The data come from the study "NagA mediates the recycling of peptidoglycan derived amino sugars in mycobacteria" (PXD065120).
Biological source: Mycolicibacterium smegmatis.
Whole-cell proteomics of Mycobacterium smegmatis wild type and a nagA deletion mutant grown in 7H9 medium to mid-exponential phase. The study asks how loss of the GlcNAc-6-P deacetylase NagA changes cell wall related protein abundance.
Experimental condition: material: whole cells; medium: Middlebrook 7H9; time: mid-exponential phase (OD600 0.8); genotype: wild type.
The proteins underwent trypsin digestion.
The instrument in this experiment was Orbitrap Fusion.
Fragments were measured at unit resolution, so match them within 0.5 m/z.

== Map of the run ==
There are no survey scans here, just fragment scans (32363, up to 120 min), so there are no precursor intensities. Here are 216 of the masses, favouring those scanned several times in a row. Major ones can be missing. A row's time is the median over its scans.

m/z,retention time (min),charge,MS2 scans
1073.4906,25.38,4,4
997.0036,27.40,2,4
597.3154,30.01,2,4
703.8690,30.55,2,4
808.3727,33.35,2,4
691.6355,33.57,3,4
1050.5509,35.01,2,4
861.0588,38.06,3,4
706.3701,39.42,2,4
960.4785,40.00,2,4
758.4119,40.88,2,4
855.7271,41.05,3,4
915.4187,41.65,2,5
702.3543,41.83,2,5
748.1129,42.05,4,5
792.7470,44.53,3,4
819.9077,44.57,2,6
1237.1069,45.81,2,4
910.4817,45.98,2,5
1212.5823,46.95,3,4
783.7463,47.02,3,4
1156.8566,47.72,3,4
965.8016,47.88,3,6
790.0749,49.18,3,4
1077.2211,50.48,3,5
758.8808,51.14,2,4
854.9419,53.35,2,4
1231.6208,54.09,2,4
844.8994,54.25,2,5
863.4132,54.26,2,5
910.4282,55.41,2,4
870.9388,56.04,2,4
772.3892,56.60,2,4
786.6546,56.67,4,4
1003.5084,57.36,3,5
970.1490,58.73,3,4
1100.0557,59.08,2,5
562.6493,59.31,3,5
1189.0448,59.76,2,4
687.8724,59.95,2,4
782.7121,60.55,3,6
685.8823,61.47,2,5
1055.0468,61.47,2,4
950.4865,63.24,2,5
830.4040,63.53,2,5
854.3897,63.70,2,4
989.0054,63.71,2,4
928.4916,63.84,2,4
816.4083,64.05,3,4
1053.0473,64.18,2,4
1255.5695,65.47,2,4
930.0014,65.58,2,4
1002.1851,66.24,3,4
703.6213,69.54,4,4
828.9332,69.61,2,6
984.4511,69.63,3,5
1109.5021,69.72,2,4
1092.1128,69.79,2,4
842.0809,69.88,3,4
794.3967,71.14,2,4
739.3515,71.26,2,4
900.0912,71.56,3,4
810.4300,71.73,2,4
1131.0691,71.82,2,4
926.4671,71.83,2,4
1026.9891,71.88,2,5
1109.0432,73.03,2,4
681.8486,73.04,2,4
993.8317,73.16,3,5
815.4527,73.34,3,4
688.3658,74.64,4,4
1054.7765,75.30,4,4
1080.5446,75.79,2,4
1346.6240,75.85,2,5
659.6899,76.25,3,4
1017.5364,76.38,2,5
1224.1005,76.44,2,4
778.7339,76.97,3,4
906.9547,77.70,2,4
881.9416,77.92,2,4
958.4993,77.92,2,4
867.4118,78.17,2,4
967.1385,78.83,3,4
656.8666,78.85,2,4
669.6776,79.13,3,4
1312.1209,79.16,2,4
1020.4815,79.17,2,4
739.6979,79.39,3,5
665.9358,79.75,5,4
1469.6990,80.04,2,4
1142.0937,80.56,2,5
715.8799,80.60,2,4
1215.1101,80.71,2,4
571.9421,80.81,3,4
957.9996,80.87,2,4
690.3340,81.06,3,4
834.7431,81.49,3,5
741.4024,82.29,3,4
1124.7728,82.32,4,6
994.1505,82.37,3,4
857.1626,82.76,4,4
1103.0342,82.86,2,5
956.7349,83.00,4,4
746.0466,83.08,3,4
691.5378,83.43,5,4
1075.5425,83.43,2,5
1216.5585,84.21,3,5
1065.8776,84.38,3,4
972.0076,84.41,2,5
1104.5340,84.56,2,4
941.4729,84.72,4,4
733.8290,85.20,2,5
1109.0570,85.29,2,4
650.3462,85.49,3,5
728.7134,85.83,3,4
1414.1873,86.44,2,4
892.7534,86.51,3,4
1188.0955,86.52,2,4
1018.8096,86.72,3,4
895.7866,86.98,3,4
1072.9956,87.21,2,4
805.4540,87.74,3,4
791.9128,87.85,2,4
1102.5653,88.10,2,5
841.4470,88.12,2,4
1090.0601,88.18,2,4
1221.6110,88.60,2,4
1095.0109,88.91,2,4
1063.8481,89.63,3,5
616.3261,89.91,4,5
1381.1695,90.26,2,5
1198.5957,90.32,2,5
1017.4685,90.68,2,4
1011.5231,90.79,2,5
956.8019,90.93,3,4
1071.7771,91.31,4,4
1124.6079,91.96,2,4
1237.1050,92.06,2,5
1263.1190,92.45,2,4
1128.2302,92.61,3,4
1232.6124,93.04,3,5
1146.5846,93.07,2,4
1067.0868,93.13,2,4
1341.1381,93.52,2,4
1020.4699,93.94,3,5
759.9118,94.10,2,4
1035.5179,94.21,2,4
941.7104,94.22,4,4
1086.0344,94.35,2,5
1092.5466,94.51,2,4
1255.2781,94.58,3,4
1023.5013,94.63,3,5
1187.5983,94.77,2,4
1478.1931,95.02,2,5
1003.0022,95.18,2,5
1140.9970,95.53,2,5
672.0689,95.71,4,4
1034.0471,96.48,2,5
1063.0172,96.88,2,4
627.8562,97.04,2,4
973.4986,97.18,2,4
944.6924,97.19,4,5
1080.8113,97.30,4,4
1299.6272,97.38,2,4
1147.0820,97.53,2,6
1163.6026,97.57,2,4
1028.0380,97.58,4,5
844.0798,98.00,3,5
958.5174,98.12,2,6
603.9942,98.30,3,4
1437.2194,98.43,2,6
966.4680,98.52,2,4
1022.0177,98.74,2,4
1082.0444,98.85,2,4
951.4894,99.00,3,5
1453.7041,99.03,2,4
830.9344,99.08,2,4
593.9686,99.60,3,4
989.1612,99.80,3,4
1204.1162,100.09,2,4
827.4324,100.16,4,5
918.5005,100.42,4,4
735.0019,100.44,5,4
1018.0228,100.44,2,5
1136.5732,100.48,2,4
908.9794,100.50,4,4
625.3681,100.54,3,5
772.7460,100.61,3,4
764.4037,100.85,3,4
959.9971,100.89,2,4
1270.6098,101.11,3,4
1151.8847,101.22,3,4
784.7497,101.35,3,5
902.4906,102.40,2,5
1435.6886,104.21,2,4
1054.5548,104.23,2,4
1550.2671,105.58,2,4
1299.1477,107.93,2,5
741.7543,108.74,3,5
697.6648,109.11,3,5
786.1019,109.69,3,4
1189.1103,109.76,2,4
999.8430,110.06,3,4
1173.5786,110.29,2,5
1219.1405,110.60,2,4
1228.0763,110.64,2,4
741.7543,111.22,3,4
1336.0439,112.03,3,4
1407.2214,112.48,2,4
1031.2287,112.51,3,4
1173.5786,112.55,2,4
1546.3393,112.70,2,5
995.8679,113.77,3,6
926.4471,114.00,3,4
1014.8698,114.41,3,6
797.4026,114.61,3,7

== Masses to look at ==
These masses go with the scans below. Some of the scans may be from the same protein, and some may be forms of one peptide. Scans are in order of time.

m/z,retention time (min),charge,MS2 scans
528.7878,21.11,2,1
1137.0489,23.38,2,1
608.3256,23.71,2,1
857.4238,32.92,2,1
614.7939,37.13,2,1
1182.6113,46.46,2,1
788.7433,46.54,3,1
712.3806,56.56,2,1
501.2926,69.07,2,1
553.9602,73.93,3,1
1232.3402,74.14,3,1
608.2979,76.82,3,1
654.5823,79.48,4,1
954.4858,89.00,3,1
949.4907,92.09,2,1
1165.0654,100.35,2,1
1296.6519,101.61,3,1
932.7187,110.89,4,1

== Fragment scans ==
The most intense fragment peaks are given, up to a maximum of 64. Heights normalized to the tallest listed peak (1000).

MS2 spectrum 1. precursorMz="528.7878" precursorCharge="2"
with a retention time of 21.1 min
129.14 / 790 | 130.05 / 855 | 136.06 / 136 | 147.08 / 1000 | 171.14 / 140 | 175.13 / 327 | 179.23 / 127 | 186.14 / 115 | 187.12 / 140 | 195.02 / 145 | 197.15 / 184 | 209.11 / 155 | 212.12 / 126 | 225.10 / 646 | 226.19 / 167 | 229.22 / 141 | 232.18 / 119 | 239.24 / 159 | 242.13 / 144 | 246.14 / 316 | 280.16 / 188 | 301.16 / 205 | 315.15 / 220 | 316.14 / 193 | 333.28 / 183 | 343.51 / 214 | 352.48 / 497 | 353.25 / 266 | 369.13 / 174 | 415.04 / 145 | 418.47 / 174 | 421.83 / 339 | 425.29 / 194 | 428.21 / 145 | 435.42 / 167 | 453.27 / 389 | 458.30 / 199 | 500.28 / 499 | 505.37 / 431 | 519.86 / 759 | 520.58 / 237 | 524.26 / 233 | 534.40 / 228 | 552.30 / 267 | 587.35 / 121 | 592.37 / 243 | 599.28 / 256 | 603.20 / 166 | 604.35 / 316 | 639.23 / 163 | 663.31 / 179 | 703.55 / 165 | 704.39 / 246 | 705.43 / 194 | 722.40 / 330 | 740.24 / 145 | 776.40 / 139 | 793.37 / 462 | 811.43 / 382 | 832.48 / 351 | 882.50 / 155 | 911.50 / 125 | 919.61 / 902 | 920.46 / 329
Peptide call: HSEVVSTAVK
Match probability: 0.99
Protein: FAS1-like dehydratase domain-containing protein (MSMEI_1949, I7FA49)
Peak identities: y1-H2O 129.14, y1 147.08, a2 197.15, b2 225.10, y2 246.14, y7^2 352.48, a4 425.29, b4 453.27, y5 505.37, p-H2O^2 519.86, a5 524.26, b5 552.30, y6-NH3 587.35, y6 604.35, b6 639.23, y7 703.55, b7-H2O 722.40, b8-H2O 793.37, b8 811.43, y8 832.48, a9 882.50, y9 919.61, y9+i 920.46

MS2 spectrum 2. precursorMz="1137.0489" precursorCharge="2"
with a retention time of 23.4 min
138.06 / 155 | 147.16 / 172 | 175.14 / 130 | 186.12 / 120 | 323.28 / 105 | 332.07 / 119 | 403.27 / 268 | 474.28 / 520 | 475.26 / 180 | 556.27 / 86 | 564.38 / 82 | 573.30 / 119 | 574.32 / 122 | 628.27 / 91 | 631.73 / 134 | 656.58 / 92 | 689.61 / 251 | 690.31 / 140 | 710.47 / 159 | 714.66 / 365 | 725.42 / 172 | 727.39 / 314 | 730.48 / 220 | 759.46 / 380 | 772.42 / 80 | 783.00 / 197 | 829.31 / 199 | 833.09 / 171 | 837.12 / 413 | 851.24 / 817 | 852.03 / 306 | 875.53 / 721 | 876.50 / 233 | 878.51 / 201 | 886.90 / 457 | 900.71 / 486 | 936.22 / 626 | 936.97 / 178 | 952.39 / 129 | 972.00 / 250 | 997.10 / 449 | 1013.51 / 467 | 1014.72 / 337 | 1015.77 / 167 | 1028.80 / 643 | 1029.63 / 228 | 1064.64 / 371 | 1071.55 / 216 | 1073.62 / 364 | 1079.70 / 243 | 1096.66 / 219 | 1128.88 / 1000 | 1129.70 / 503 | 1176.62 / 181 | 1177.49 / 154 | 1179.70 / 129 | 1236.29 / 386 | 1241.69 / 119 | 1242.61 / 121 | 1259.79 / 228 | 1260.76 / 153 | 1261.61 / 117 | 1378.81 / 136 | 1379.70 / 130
Peptide call: DVTEERPADEVHANHVAANAK
Match probability: 0.99
Protein: Medium/long-chain-fatty-acid--CoA/3-oxocholest-4-en-26-oate--CoA ligase (fadD19, A0R4Q2)
Peak identities: y1 147.16, y3 332.07, y4 403.27, y5 474.28, y5+i 475.26, b5-H2O or y6-NH3 556.27, y6 573.30, b5 574.32, y7 710.47, b13^2 725.42, b6 730.48, y15^2 772.42, y9-NH3 878.51, b16^2 900.71, b17^2 936.22, b9 1013.51, b19^2 1028.80, y20^2 1079.70, p-NH3^2 1128.88, b11 1241.69, y12-H2O 1242.61, b12 1378.81, b12+i 1379.70

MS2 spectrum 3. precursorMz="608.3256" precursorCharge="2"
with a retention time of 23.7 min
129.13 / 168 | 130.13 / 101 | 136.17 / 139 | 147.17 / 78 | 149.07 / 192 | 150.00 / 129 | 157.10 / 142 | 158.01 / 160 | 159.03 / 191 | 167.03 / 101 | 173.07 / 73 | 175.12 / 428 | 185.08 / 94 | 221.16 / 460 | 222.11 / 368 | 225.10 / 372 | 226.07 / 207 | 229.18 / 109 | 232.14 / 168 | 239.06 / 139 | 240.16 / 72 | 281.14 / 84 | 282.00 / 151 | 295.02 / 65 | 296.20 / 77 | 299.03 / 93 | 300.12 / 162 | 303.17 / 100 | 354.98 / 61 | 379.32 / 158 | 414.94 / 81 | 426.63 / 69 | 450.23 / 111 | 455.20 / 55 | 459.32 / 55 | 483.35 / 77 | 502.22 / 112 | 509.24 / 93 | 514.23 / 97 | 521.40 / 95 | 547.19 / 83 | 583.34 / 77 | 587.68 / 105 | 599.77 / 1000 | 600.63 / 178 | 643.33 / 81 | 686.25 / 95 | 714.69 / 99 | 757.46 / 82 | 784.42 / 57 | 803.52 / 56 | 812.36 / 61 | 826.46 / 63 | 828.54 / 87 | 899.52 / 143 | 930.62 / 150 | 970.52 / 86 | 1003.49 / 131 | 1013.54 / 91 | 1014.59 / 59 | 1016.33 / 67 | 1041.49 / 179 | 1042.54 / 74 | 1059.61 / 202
Peptide call: RESEALAAAAAR
Match probability: 0.99
Protein: Small ribosomal subunit protein uS5 (rpsE, A0QSG6)
Peak identities: a1 129.13, y1-H2O 157.10, y1 175.12, y2-NH3 229.18, b8^2 414.94, b9^2 450.23, y5 459.32, b4 502.22, b11^2 or y11-H2O^2 521.40, p-H2O^2 599.77, y7 643.33, b6 686.25, b7 757.46, y9-NH3 826.46, b8 828.54, b9 899.52, y10 930.62, b10 970.52, a11 1013.54, b11 1041.49, y11 1059.61

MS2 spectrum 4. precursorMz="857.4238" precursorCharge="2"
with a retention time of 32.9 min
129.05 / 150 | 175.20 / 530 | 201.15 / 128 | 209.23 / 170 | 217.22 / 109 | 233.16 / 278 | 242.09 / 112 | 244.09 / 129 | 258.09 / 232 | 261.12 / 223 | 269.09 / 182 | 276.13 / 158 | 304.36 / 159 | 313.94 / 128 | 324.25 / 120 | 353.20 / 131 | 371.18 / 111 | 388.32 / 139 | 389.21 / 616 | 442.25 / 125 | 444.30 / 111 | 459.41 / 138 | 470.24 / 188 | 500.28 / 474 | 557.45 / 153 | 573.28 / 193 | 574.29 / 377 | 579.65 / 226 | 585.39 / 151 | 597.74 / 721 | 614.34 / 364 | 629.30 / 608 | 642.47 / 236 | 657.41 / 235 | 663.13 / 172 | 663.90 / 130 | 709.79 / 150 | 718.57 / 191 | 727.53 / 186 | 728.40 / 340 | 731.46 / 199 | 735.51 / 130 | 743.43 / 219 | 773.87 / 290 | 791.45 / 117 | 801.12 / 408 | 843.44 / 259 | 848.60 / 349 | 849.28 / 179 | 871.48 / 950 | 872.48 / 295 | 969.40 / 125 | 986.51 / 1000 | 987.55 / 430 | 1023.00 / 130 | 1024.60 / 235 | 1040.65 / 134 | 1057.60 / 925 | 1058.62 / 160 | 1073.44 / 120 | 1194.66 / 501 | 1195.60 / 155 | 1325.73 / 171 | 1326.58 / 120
Peptide call: LFQMHAN(+0.98)KENPVER
Match probability: 0.98
Protein: Elongation factor G (fusA, A4ZHU4)
Peak identities: y1 175.20, a2 233.16, b2 261.12, b3-H2O 371.18, b3 389.21, y4 500.28, y10^2 597.74, y5 614.34, b5 657.41, y12^2 727.53, b6 728.40, y6 743.43, y13^2 801.12, b7 843.44, p-H2O^2 848.60, y7 871.48, y7+i 872.48, y8 986.51, y8+i 987.55, y9 1057.60, y9+i 1058.62, y10 1194.66, y10+i 1195.60, y11 1325.73, y11+i 1326.58

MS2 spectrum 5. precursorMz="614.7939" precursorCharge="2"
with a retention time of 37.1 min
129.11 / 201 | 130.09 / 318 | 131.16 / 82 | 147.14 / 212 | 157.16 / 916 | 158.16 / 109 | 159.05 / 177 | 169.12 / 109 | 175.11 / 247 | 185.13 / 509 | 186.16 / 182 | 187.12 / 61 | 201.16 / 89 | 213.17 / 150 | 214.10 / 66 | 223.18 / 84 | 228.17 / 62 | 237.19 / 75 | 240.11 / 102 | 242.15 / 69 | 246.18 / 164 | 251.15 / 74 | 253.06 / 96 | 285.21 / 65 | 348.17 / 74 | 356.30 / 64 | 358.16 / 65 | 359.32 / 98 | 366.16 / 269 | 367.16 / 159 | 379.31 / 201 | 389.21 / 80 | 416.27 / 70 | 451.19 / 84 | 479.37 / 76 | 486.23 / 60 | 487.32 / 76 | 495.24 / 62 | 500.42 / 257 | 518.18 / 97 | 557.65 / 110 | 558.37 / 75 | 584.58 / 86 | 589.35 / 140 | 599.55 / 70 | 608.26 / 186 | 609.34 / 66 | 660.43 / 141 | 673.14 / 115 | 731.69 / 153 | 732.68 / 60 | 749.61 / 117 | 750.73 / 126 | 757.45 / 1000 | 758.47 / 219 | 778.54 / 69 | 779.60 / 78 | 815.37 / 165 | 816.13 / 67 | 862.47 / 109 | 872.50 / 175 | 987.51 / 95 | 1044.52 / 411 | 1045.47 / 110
Peptide call: ALGDDPAAEVDR
Match probability: 0.99
Protein: Mycothiol-dependent maleylpyruvate isomerase metal-binding domain-containing protein (MSMEI_5527, I7G8I6)
Peak identities: a2 157.16, y1 175.11, b2 185.13, b3 242.15, y7^2 379.31, y3 389.21, y4 518.18, y5 589.35, y6 660.43, y7 757.45, y7+i 758.47, y8 872.50, y9 987.51, y10 1044.52, y10+i 1045.47

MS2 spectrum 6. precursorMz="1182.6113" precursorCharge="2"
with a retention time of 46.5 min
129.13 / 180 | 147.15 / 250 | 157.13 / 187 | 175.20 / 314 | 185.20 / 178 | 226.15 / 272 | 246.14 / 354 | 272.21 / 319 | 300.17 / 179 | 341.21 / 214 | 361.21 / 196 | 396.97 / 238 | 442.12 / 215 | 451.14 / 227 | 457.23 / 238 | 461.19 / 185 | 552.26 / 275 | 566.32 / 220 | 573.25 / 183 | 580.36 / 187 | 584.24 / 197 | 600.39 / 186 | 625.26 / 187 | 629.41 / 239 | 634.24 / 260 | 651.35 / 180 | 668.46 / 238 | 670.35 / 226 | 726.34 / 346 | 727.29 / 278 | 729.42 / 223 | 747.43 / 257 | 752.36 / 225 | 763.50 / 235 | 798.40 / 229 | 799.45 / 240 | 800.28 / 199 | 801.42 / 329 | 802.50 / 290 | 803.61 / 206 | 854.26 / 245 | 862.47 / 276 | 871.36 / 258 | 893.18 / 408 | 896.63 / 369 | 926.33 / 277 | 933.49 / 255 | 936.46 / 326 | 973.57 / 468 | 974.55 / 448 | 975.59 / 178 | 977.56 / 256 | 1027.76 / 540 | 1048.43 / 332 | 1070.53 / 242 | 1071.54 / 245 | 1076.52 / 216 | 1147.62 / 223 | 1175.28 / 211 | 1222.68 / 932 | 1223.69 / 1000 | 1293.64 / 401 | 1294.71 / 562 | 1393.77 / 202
Peptide call: ALSSAGNGNVTVAPTGAGIHEVDVK
Match probability: 0.90
Protein: Uncharacterized protein MSMEG_5790/MSMEI_5637 (MSMEG_5790, A0R4D0)
Peak identities: y1-H2O 129.13, y1 147.15, a2 157.13, b2 185.20, y2 246.14, b3 272.21, b4-H2O 341.21, y3 361.21, a7 573.25, b7-NH3 584.24, y6 726.34, y15^2 747.43, b10-NH3 or y17^2 854.26, b10 871.36, y8 896.63, b12 1071.54, y12 1222.68, y13 1293.64

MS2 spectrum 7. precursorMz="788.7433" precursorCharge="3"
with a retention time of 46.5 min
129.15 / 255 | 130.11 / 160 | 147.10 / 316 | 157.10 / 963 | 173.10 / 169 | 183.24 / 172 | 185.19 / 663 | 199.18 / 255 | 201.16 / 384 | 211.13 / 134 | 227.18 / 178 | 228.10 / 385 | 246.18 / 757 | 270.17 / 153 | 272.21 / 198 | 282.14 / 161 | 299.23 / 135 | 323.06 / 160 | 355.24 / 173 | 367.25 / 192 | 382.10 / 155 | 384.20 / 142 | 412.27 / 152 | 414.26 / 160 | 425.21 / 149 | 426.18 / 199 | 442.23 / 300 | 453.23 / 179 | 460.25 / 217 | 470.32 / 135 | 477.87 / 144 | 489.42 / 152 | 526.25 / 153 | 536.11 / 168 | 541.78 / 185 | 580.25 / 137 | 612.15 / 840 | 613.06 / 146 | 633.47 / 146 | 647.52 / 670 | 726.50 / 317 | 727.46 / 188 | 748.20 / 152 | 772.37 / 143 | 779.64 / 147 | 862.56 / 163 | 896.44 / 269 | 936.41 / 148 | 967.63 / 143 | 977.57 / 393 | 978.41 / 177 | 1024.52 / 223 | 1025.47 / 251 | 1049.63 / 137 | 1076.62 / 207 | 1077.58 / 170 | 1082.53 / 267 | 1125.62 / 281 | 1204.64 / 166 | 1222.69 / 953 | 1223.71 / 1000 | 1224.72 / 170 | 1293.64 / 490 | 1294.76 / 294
The same neutral mass as scan 6, at another charge and at about the same time. Shared peaks include scan 6's b2, b3, y1, y2, y6, y8, y12 and y13.
Peptide call: ALSSAGNGNVTVAPTGAGIHEVDVK
Match probability: 0.99
Protein: Uncharacterized protein MSMEG_5790/MSMEI_5637 (MSMEG_5790, A0R4D0)
Peak identities: y1-H2O 129.15, y1 147.10, a2 157.10, b2 185.19, y2-H2O 228.10, y2 246.18, b3 272.21, b5-H2O 412.27, y4-H2O 442.23, y4 460.25, y12^2 612.15, y13^2 647.52, y6 726.50, y6+i 727.46, b9 772.37, y8 896.44, y9 967.63, y10 1024.52, y11 1125.62, y12-H2O 1204.64, y12 1222.69, y13 1293.64, y13+i 1294.76

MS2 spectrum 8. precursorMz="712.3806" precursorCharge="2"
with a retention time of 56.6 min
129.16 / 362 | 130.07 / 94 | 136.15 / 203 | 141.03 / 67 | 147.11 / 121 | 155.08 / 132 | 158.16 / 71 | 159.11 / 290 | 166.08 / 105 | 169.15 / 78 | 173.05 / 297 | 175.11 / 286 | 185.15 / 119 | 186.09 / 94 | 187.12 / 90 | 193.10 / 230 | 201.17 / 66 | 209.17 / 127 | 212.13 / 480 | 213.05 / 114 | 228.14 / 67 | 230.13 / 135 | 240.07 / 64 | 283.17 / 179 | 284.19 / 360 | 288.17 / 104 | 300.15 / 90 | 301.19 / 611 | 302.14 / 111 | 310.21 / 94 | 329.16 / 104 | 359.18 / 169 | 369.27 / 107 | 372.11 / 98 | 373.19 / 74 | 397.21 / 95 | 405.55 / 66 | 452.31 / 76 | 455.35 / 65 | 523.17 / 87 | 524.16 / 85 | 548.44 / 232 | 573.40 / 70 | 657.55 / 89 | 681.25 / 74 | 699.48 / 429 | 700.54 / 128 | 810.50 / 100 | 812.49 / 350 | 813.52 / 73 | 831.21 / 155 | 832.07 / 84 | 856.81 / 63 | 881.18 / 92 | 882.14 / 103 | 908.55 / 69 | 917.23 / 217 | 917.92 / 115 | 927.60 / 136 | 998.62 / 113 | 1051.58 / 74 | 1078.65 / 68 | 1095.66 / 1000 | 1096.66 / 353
Peptide call: ATGVPADLPQDALR
Match probability: 0.99
Protein: Mycothiol-dependent maleylpyruvate isomerase metal-binding domain-containing protein (MSMEI_5527, I7G8I6)
Peak identities: b2-H2O 155.08, y1-NH3 158.16, b2 173.05, y1 175.11, b3-H2O 212.13, b3 230.13, y2 288.17, a4 301.19, b4 329.16, y3 359.18, y8-H2O^2 455.35, y10^2 548.44, y6-H2O 681.25, y6 699.48, y6+i 700.54, y7 812.49, y7+i 813.52, y8 927.60, y9 998.62, y10-NH3 1078.65, y10 1095.66, y10+i 1096.66

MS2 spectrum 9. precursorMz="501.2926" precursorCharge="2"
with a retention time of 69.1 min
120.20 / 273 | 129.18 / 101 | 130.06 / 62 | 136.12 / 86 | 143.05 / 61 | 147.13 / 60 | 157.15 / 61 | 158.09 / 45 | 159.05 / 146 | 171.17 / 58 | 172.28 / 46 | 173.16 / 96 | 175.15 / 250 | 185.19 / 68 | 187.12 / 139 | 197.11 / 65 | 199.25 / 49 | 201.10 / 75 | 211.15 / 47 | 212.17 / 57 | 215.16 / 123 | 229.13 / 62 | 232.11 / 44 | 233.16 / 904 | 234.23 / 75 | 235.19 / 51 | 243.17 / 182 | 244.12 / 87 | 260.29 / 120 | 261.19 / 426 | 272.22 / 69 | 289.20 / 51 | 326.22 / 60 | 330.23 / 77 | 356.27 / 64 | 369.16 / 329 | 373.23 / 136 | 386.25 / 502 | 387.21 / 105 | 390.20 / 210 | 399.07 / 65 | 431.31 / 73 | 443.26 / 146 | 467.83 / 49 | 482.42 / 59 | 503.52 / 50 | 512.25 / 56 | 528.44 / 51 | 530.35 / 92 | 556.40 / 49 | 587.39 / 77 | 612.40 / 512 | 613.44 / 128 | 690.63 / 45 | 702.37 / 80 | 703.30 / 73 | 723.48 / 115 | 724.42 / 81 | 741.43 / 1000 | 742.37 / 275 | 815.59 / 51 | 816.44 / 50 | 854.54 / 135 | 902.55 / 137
Peptide call: FLELLPNR
Match probability: 0.99
Protein: Medium/long-chain-fatty-acid--CoA/3-oxocholest-4-en-26-oate--CoA ligase (fadD19, A0R4Q2)
Peak identities: y1-H2O 157.15, y1 175.15, a2 233.16, b2-H2O 243.17, b2 261.19, y2-NH3 272.22, y2 289.20, b3-NH3 373.23, y3 386.25, y3+i 387.21, b3 390.20, y5 612.40, y5+i 613.44, y6-H2O 723.48, y6 741.43, y6+i 742.37, y7 854.54

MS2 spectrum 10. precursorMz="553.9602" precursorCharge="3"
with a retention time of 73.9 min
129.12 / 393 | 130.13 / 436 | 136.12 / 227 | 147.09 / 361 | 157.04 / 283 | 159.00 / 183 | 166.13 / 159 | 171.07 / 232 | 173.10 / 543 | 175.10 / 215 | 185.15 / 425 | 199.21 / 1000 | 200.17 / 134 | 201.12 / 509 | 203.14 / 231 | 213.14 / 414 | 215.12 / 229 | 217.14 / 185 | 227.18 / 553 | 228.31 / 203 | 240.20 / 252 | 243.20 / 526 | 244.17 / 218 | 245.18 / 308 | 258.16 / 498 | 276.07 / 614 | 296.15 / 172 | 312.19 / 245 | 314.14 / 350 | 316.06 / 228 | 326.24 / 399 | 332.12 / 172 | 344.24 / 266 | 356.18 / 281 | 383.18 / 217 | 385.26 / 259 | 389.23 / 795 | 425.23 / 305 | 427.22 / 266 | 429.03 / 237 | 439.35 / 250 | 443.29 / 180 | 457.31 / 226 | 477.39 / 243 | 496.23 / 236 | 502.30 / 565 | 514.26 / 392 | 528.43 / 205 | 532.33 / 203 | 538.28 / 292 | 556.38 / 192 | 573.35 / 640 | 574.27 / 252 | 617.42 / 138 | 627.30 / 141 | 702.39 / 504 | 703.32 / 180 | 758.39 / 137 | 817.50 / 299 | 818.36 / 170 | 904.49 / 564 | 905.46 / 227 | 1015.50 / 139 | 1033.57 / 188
Peptide call: LLETVAESDEALLEK
Match probability: 0.99
Protein: Elongation factor G (fusA, A4ZHU4)
Peak identities: y1-H2O 129.12, y1 147.09, a2 199.21, b2 227.18, y2 276.07, b3 356.18, y3 389.23, b4 457.31, y4 502.30, b5-H2O 538.28, b5 556.38, y5 573.35, y5+i 574.27, b6 or b12-H2O^2 627.30, y6 702.39, y6+i 703.32, y7 817.50, y7+i 818.36, y8 904.49, y8+i 905.46, y9-H2O 1015.50, y9 1033.57

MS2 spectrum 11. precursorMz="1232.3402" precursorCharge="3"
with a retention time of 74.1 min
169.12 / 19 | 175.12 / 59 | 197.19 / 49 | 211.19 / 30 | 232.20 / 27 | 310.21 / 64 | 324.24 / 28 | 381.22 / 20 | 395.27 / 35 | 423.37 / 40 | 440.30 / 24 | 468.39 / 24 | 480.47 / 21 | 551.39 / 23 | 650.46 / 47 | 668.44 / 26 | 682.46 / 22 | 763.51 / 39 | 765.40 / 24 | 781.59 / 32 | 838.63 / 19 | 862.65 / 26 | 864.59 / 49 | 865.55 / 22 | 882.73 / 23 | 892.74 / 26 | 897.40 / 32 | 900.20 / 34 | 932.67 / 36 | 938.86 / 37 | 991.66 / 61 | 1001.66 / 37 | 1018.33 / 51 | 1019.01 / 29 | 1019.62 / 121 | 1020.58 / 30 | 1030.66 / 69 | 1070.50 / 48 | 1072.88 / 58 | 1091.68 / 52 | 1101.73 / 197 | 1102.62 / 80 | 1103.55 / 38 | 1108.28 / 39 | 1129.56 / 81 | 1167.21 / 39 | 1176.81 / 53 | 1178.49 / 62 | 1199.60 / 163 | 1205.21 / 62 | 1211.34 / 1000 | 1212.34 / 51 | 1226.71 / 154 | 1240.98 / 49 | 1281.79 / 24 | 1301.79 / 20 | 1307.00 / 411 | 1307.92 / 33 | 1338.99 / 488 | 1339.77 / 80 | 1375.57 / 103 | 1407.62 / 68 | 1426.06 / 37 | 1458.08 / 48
Peptide call: VPLIGSTITHPVQGEAAAGVVM(+15.99)LRPASPGTGVIAGGAAR
Match probability: 0.90
Protein: Small ribosomal subunit protein uS5 (rpsE, A0QSG6)
Peak identities: a2 169.12, y1 175.12, b2 197.19, b3 310.21, b4 423.37, b5 480.47, b7-H2O 650.46, b7 668.44, b8-H2O 763.51, b8 781.59, b9-H2O 864.59, b9-H2O+i 865.55, b9 882.73, b10-H2O 1001.66, b10 1019.62, b10+i 1020.58, b23^2 or y36^3 1129.56, y26^2 1176.81, y38^3 1199.60, p-H2O^3 1226.71, y15 1281.79, y29^2 1338.99, b28-NH3^2 1375.57, y31^2 1458.08

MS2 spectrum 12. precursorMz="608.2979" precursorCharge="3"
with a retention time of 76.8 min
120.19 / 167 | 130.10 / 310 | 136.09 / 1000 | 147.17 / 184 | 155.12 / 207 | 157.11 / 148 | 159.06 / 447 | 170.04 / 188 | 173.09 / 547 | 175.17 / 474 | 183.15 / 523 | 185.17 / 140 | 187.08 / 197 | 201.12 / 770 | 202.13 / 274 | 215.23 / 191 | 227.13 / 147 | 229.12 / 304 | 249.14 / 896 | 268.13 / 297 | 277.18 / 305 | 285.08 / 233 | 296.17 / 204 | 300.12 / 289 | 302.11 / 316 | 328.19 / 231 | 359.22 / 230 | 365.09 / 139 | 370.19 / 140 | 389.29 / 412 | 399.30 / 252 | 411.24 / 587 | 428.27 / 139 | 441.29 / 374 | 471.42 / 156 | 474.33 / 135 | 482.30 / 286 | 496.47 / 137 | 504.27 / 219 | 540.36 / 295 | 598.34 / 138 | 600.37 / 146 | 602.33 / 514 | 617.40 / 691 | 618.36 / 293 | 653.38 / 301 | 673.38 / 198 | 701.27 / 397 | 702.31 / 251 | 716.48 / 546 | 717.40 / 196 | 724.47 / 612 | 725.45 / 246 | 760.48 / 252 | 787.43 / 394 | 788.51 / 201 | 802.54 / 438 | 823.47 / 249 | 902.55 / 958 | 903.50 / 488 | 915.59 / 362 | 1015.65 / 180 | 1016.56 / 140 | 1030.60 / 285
Peptide call: YLFENSDMVALVHER
Match probability: 0.99
Protein: Medium/long-chain-fatty-acid--CoA/3-oxocholest-4-en-26-oate--CoA ligase (fadD19, A0R4Q2)
Peak identities: immonium F 120.19, immonium Y 136.09, y1-H2O 157.11, y1 175.17, a2 249.14, b2 277.18, y3 441.29, y4 540.36, p-H2O^3 602.33, y5 653.38, y6 724.47, y6+i 725.45, b13^2 760.48, y7 823.47

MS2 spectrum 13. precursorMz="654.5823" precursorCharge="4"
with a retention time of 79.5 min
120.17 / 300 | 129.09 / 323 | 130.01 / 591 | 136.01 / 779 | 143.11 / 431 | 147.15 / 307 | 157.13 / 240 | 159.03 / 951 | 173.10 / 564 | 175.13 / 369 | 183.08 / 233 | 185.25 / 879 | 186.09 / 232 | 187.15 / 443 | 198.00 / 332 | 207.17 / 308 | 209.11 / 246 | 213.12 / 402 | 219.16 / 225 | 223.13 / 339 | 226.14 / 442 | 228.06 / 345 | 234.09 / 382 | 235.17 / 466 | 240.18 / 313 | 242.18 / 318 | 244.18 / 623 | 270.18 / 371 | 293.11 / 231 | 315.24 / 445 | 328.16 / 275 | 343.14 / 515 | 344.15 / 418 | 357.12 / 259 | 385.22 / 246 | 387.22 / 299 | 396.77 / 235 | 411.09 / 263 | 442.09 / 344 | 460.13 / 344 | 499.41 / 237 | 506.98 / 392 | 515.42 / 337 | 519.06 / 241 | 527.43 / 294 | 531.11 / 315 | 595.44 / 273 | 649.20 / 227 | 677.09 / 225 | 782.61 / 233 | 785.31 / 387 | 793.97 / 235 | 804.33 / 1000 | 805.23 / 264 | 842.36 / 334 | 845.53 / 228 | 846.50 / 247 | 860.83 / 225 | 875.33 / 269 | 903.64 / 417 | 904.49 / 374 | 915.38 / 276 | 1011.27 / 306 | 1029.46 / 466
Peptide call: VLDGAVAVFDGKEGVEPQSEQVWR
Match probability: 0.90
Protein: Elongation factor G (fusA, A4ZHU4)
Peak identities: immonium F 120.17, y1-H2O 157.13, immonium W 159.03, y1 175.13, a2 185.25, b2 213.12, b3 328.16, y2-H2O 343.14, a4 357.12, b4 385.22, y3 460.13, b16^2 793.97, y6 804.33, y6+i 805.23, b17^2 842.36, y7-NH3 915.38, y8 1029.46

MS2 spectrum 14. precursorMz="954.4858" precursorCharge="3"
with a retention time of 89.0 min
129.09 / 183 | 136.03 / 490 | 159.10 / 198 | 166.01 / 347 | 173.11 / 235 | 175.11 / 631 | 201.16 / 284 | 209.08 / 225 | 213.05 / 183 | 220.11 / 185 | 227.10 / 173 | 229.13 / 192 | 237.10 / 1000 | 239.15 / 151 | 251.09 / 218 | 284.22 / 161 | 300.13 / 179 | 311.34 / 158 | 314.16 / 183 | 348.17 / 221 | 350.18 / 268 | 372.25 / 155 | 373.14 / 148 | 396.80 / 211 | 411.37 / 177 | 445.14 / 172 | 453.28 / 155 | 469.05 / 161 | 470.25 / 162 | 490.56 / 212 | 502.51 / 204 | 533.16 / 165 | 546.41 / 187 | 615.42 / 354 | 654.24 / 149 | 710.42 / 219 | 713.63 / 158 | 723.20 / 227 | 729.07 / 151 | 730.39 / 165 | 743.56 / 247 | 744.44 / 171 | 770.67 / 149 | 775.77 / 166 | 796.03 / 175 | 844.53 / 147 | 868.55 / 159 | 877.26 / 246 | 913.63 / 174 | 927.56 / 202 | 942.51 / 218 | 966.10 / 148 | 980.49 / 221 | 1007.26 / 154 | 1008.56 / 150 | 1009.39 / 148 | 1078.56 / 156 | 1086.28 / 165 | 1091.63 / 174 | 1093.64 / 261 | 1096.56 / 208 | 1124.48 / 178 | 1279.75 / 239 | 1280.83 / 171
Peptide call: VHLDQETGQTVIGGM(+15.99)GELHLDILVDR
Match probability: 0.99
Protein: Elongation factor G (fusA, A4ZHU4)
Peak identities: y1 175.11, a2 209.08, b2 237.10, b3 350.18, y5 615.42, y6 730.39, y16^2 877.26, y17^2 927.56, y8 or a9 980.49, b9 1008.56, y9 1093.64, y11 1279.75, y11+i 1280.83

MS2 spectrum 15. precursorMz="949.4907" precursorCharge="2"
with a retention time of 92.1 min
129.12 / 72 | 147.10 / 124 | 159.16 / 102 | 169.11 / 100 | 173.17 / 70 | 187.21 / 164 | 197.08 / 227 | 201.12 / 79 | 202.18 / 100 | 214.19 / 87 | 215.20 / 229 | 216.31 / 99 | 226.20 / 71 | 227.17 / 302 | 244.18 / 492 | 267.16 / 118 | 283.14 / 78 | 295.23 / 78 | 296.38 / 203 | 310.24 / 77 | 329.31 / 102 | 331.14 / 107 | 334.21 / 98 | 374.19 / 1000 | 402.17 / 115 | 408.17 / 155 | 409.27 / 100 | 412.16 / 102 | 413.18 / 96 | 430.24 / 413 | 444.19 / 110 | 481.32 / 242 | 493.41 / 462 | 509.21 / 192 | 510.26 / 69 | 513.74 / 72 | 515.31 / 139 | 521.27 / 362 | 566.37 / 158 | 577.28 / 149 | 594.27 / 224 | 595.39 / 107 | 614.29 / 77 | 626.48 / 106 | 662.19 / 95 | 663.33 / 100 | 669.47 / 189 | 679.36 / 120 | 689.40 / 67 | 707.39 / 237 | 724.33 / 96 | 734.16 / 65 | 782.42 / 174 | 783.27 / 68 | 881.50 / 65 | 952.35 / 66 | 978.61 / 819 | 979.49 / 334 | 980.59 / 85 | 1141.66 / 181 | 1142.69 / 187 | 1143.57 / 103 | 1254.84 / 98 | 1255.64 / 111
Peptide call: LTVNSELYPVLC(+57.02)GSAFK
Match probability: 0.99
Protein: Elongation factor G (fusA, A4ZHU4)
Peak identities: y1-H2O 129.12, y1 147.10, a2 187.21, b2-H2O 197.08, b2 215.20, b3-H2O 296.38, y5 509.21, y5+i 510.26, b5 515.31, b6-H2O 626.48, y6 669.47, y7 782.42, y7+i 783.27, y8 881.50, y9 978.61, y9+i 979.49, y10 1141.66, y11 1254.84

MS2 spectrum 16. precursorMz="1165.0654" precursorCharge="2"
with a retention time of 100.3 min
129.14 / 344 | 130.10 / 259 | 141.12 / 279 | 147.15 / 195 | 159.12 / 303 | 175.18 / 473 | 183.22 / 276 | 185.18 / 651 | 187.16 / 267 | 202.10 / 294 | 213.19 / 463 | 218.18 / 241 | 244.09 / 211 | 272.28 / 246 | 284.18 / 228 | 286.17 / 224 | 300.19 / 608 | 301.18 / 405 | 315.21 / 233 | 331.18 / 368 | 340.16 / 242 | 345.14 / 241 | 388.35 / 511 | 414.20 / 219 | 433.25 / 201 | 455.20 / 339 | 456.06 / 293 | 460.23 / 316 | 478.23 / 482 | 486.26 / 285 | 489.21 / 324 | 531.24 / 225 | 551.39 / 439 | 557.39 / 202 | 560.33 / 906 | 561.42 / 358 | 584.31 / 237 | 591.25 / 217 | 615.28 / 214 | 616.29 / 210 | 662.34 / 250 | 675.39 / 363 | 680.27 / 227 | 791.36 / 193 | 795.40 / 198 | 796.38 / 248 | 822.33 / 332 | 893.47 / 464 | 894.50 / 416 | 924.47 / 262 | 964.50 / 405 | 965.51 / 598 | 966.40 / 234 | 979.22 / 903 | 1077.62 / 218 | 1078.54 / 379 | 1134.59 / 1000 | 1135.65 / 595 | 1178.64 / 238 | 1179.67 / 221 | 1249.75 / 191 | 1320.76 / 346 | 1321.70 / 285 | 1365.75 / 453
Peptide call: VLFGGTDFATGEPIEDEYGLAK
Match probability: 0.99
Protein: Medium/long-chain-fatty-acid--CoA/3-oxocholest-4-en-26-oate--CoA ligase (fadD19, A0R4Q2)
Peak identities: y1-H2O 129.14, y1 147.15, a2 185.18, b2 213.19, y2 218.18, y3 331.18, y4 388.35, y5 551.39, b6-H2O 557.39, a7 or y6-H2O 662.34, y6 680.27, y7 795.40, y8 924.47, y10 1134.59, y10+i 1135.65, y12 1320.76, y12+i 1321.70

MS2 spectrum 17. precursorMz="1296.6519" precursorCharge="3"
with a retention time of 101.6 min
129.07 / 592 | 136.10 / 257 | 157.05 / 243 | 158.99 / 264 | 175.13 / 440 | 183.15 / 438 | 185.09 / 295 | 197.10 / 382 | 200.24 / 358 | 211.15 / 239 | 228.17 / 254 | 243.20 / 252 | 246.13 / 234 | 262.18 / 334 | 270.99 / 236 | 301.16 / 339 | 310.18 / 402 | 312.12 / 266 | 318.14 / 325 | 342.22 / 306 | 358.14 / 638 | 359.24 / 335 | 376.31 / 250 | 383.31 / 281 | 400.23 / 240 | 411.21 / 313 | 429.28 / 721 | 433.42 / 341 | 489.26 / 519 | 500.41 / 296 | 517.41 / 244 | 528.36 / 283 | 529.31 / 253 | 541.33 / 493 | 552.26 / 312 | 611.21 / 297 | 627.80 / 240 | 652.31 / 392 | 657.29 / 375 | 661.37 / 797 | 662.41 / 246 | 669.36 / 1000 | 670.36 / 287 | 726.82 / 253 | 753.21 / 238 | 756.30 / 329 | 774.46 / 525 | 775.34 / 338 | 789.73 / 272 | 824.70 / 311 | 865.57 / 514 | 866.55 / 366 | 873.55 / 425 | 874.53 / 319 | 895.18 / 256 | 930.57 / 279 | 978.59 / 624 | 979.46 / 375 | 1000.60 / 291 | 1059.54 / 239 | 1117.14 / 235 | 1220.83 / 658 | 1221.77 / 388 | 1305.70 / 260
Peptide call: KAAQAAQPVILEPIM(+15.99)AVEVTTPEDYM(+15.99)GEVIGDLNSR
Match probability: 0.99
Protein: Elongation factor G (fusA, A4ZHU4)
Peak identities: immonium Y 136.10, y1 175.13, b2-NH3 183.15, b2 or b4^2 200.24, a3 243.20, y2 262.18, y3 376.31, b9^2 433.42, y4 489.26, b6 541.33, b12^2 611.21, y6 661.37, y6+i 662.41, b7 669.36, b7+i 670.36, y7 774.46, y7+i 775.34, b15^2 789.73, b9 865.57, b9+i 866.55, y8 873.55, b10 978.59, b10+i 979.46, y10 1059.54, b12 1220.83, b12+i 1221.77

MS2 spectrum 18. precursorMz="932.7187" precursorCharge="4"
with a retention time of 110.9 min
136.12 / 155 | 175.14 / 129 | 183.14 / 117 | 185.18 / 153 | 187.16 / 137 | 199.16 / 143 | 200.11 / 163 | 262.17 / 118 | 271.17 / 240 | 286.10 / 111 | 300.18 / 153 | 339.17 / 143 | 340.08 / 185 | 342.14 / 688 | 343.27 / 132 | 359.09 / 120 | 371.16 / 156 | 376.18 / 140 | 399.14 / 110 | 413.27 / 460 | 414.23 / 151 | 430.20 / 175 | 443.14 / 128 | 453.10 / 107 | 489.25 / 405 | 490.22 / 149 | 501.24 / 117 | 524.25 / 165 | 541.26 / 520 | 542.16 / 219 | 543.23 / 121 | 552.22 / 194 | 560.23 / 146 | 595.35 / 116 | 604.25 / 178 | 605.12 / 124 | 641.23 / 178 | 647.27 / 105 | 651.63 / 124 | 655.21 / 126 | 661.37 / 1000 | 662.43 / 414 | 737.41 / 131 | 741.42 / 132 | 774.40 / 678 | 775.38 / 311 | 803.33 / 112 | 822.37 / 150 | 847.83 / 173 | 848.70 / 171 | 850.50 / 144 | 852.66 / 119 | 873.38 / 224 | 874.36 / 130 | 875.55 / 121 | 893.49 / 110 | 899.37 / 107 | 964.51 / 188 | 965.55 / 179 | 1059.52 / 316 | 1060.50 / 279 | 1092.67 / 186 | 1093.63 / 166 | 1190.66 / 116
Relative to scan 17, the neutral mass is about 160.09 Da lighter. Shared peaks include scan 17's y1, y2, y3, y4, y6, y7, y8 and y10.
Peptide call: AAQAAQPVILEPIMAVEVTTPEDYMGEVIGDLNSR
Match probability: 0.98
Protein: Elongation factor G (fusA, A4ZHU4)
Peak identities: immonium Y 136.12, y1 175.14, y2 262.17, b3 271.17, b4 342.14, y3 376.18, b5 413.27, b5+i 414.23, y4 489.25, y4+i 490.22, b6-NH3 524.25, b6 541.26, b6+i 542.16, y5 604.25, y6 661.37, y6+i 662.43, b8 737.41, y7 774.40, y7+i 775.38, y15^2 847.83, b9 850.50, y8 873.38, y8+i 874.36, y10 1059.52, b11 1092.67, y11 1190.66

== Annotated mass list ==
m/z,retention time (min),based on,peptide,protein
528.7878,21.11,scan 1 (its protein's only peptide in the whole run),HSEVVSTAVK,FAS1-like dehydratase domain-containing protein (I7FA49) (rests on one peptide)
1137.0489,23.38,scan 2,DVTEERPADEVHANHVAANAK,fadD19
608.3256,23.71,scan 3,RESEALAAAAAR,rpsE
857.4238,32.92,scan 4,LFQMHAN(+0.98)KENPVER,fusA
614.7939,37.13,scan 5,ALGDDPAAEVDR,Mycothiol-dependent maleylpyruvate isomerase metal-binding domain-containing protein (I7G8I6)
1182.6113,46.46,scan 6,ALSSAGNGNVTVAPTGAGIHEVDVK,MSMEG_5790
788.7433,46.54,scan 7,ALSSAGNGNVTVAPTGAGIHEVDVK,MSMEG_5790
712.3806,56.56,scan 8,ATGVPADLPQDALR,Mycothiol-dependent maleylpyruvate isomerase metal-binding domain-containing protein (I7G8I6)
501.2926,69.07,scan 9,FLELLPNR,fadD19
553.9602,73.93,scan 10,LLETVAESDEALLEK,fusA
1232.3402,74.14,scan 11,VPLIGSTITHPVQGEAAAGVVM(+15.99)LRPASPGTGVIAGGAAR,rpsE
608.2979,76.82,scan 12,YLFENSDMVALVHER,fadD19
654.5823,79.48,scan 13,VLDGAVAVFDGKEGVEPQSEQVWR,fusA
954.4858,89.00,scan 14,VHLDQETGQTVIGGM(+15.99)GELHLDILVDR,fusA
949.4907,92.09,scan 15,LTVNSELYPVLC(+57.02)GSAFK,fusA
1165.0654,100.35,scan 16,VLFGGTDFATGEPIEDEYGLAK,fadD19
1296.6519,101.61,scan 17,KAAQAAQPVILEPIM(+15.99)AVEVTTPEDYM(+15.99)GEVIGDLNSR,fusA
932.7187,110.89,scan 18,AAQAAQPVILEPIMAVEVTTPEDYMGEVIGDLNSR,fusA

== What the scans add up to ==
- Scans 2, 9, 12 and 16: 4 peptides of Medium/long-chain-fatty-acid--CoA/3-oxocholest-4-en-26-oate--CoA ligase (fadD19, A0R4Q2). These scans cover residues 94-108, 192-213, 319-326 and 531-551 of its 551 residues.
- Scans 3 and 11: 2 peptides of Small ribosomal subunit protein uS5 (rpsE, A0QSG6). These scans cover residues 99-137 and 199-210 of its 214 residues.
- Scans 4, 10, 13, 14, 15, 17 and 18: 7 peptides of Elongation factor G (fusA, A4ZHU4). These scans cover residues 101-124, 219-233, 252-268, 360-373, 444-469 and 599-634 of its 701 residues.
- Scans 5 and 8: 2 peptides of Mycothiol-dependent maleylpyruvate isomerase metal-binding domain-containing protein (MSMEI_5527, I7G8I6). These scans cover residues 92-103 and 151-164 of its 200 residues.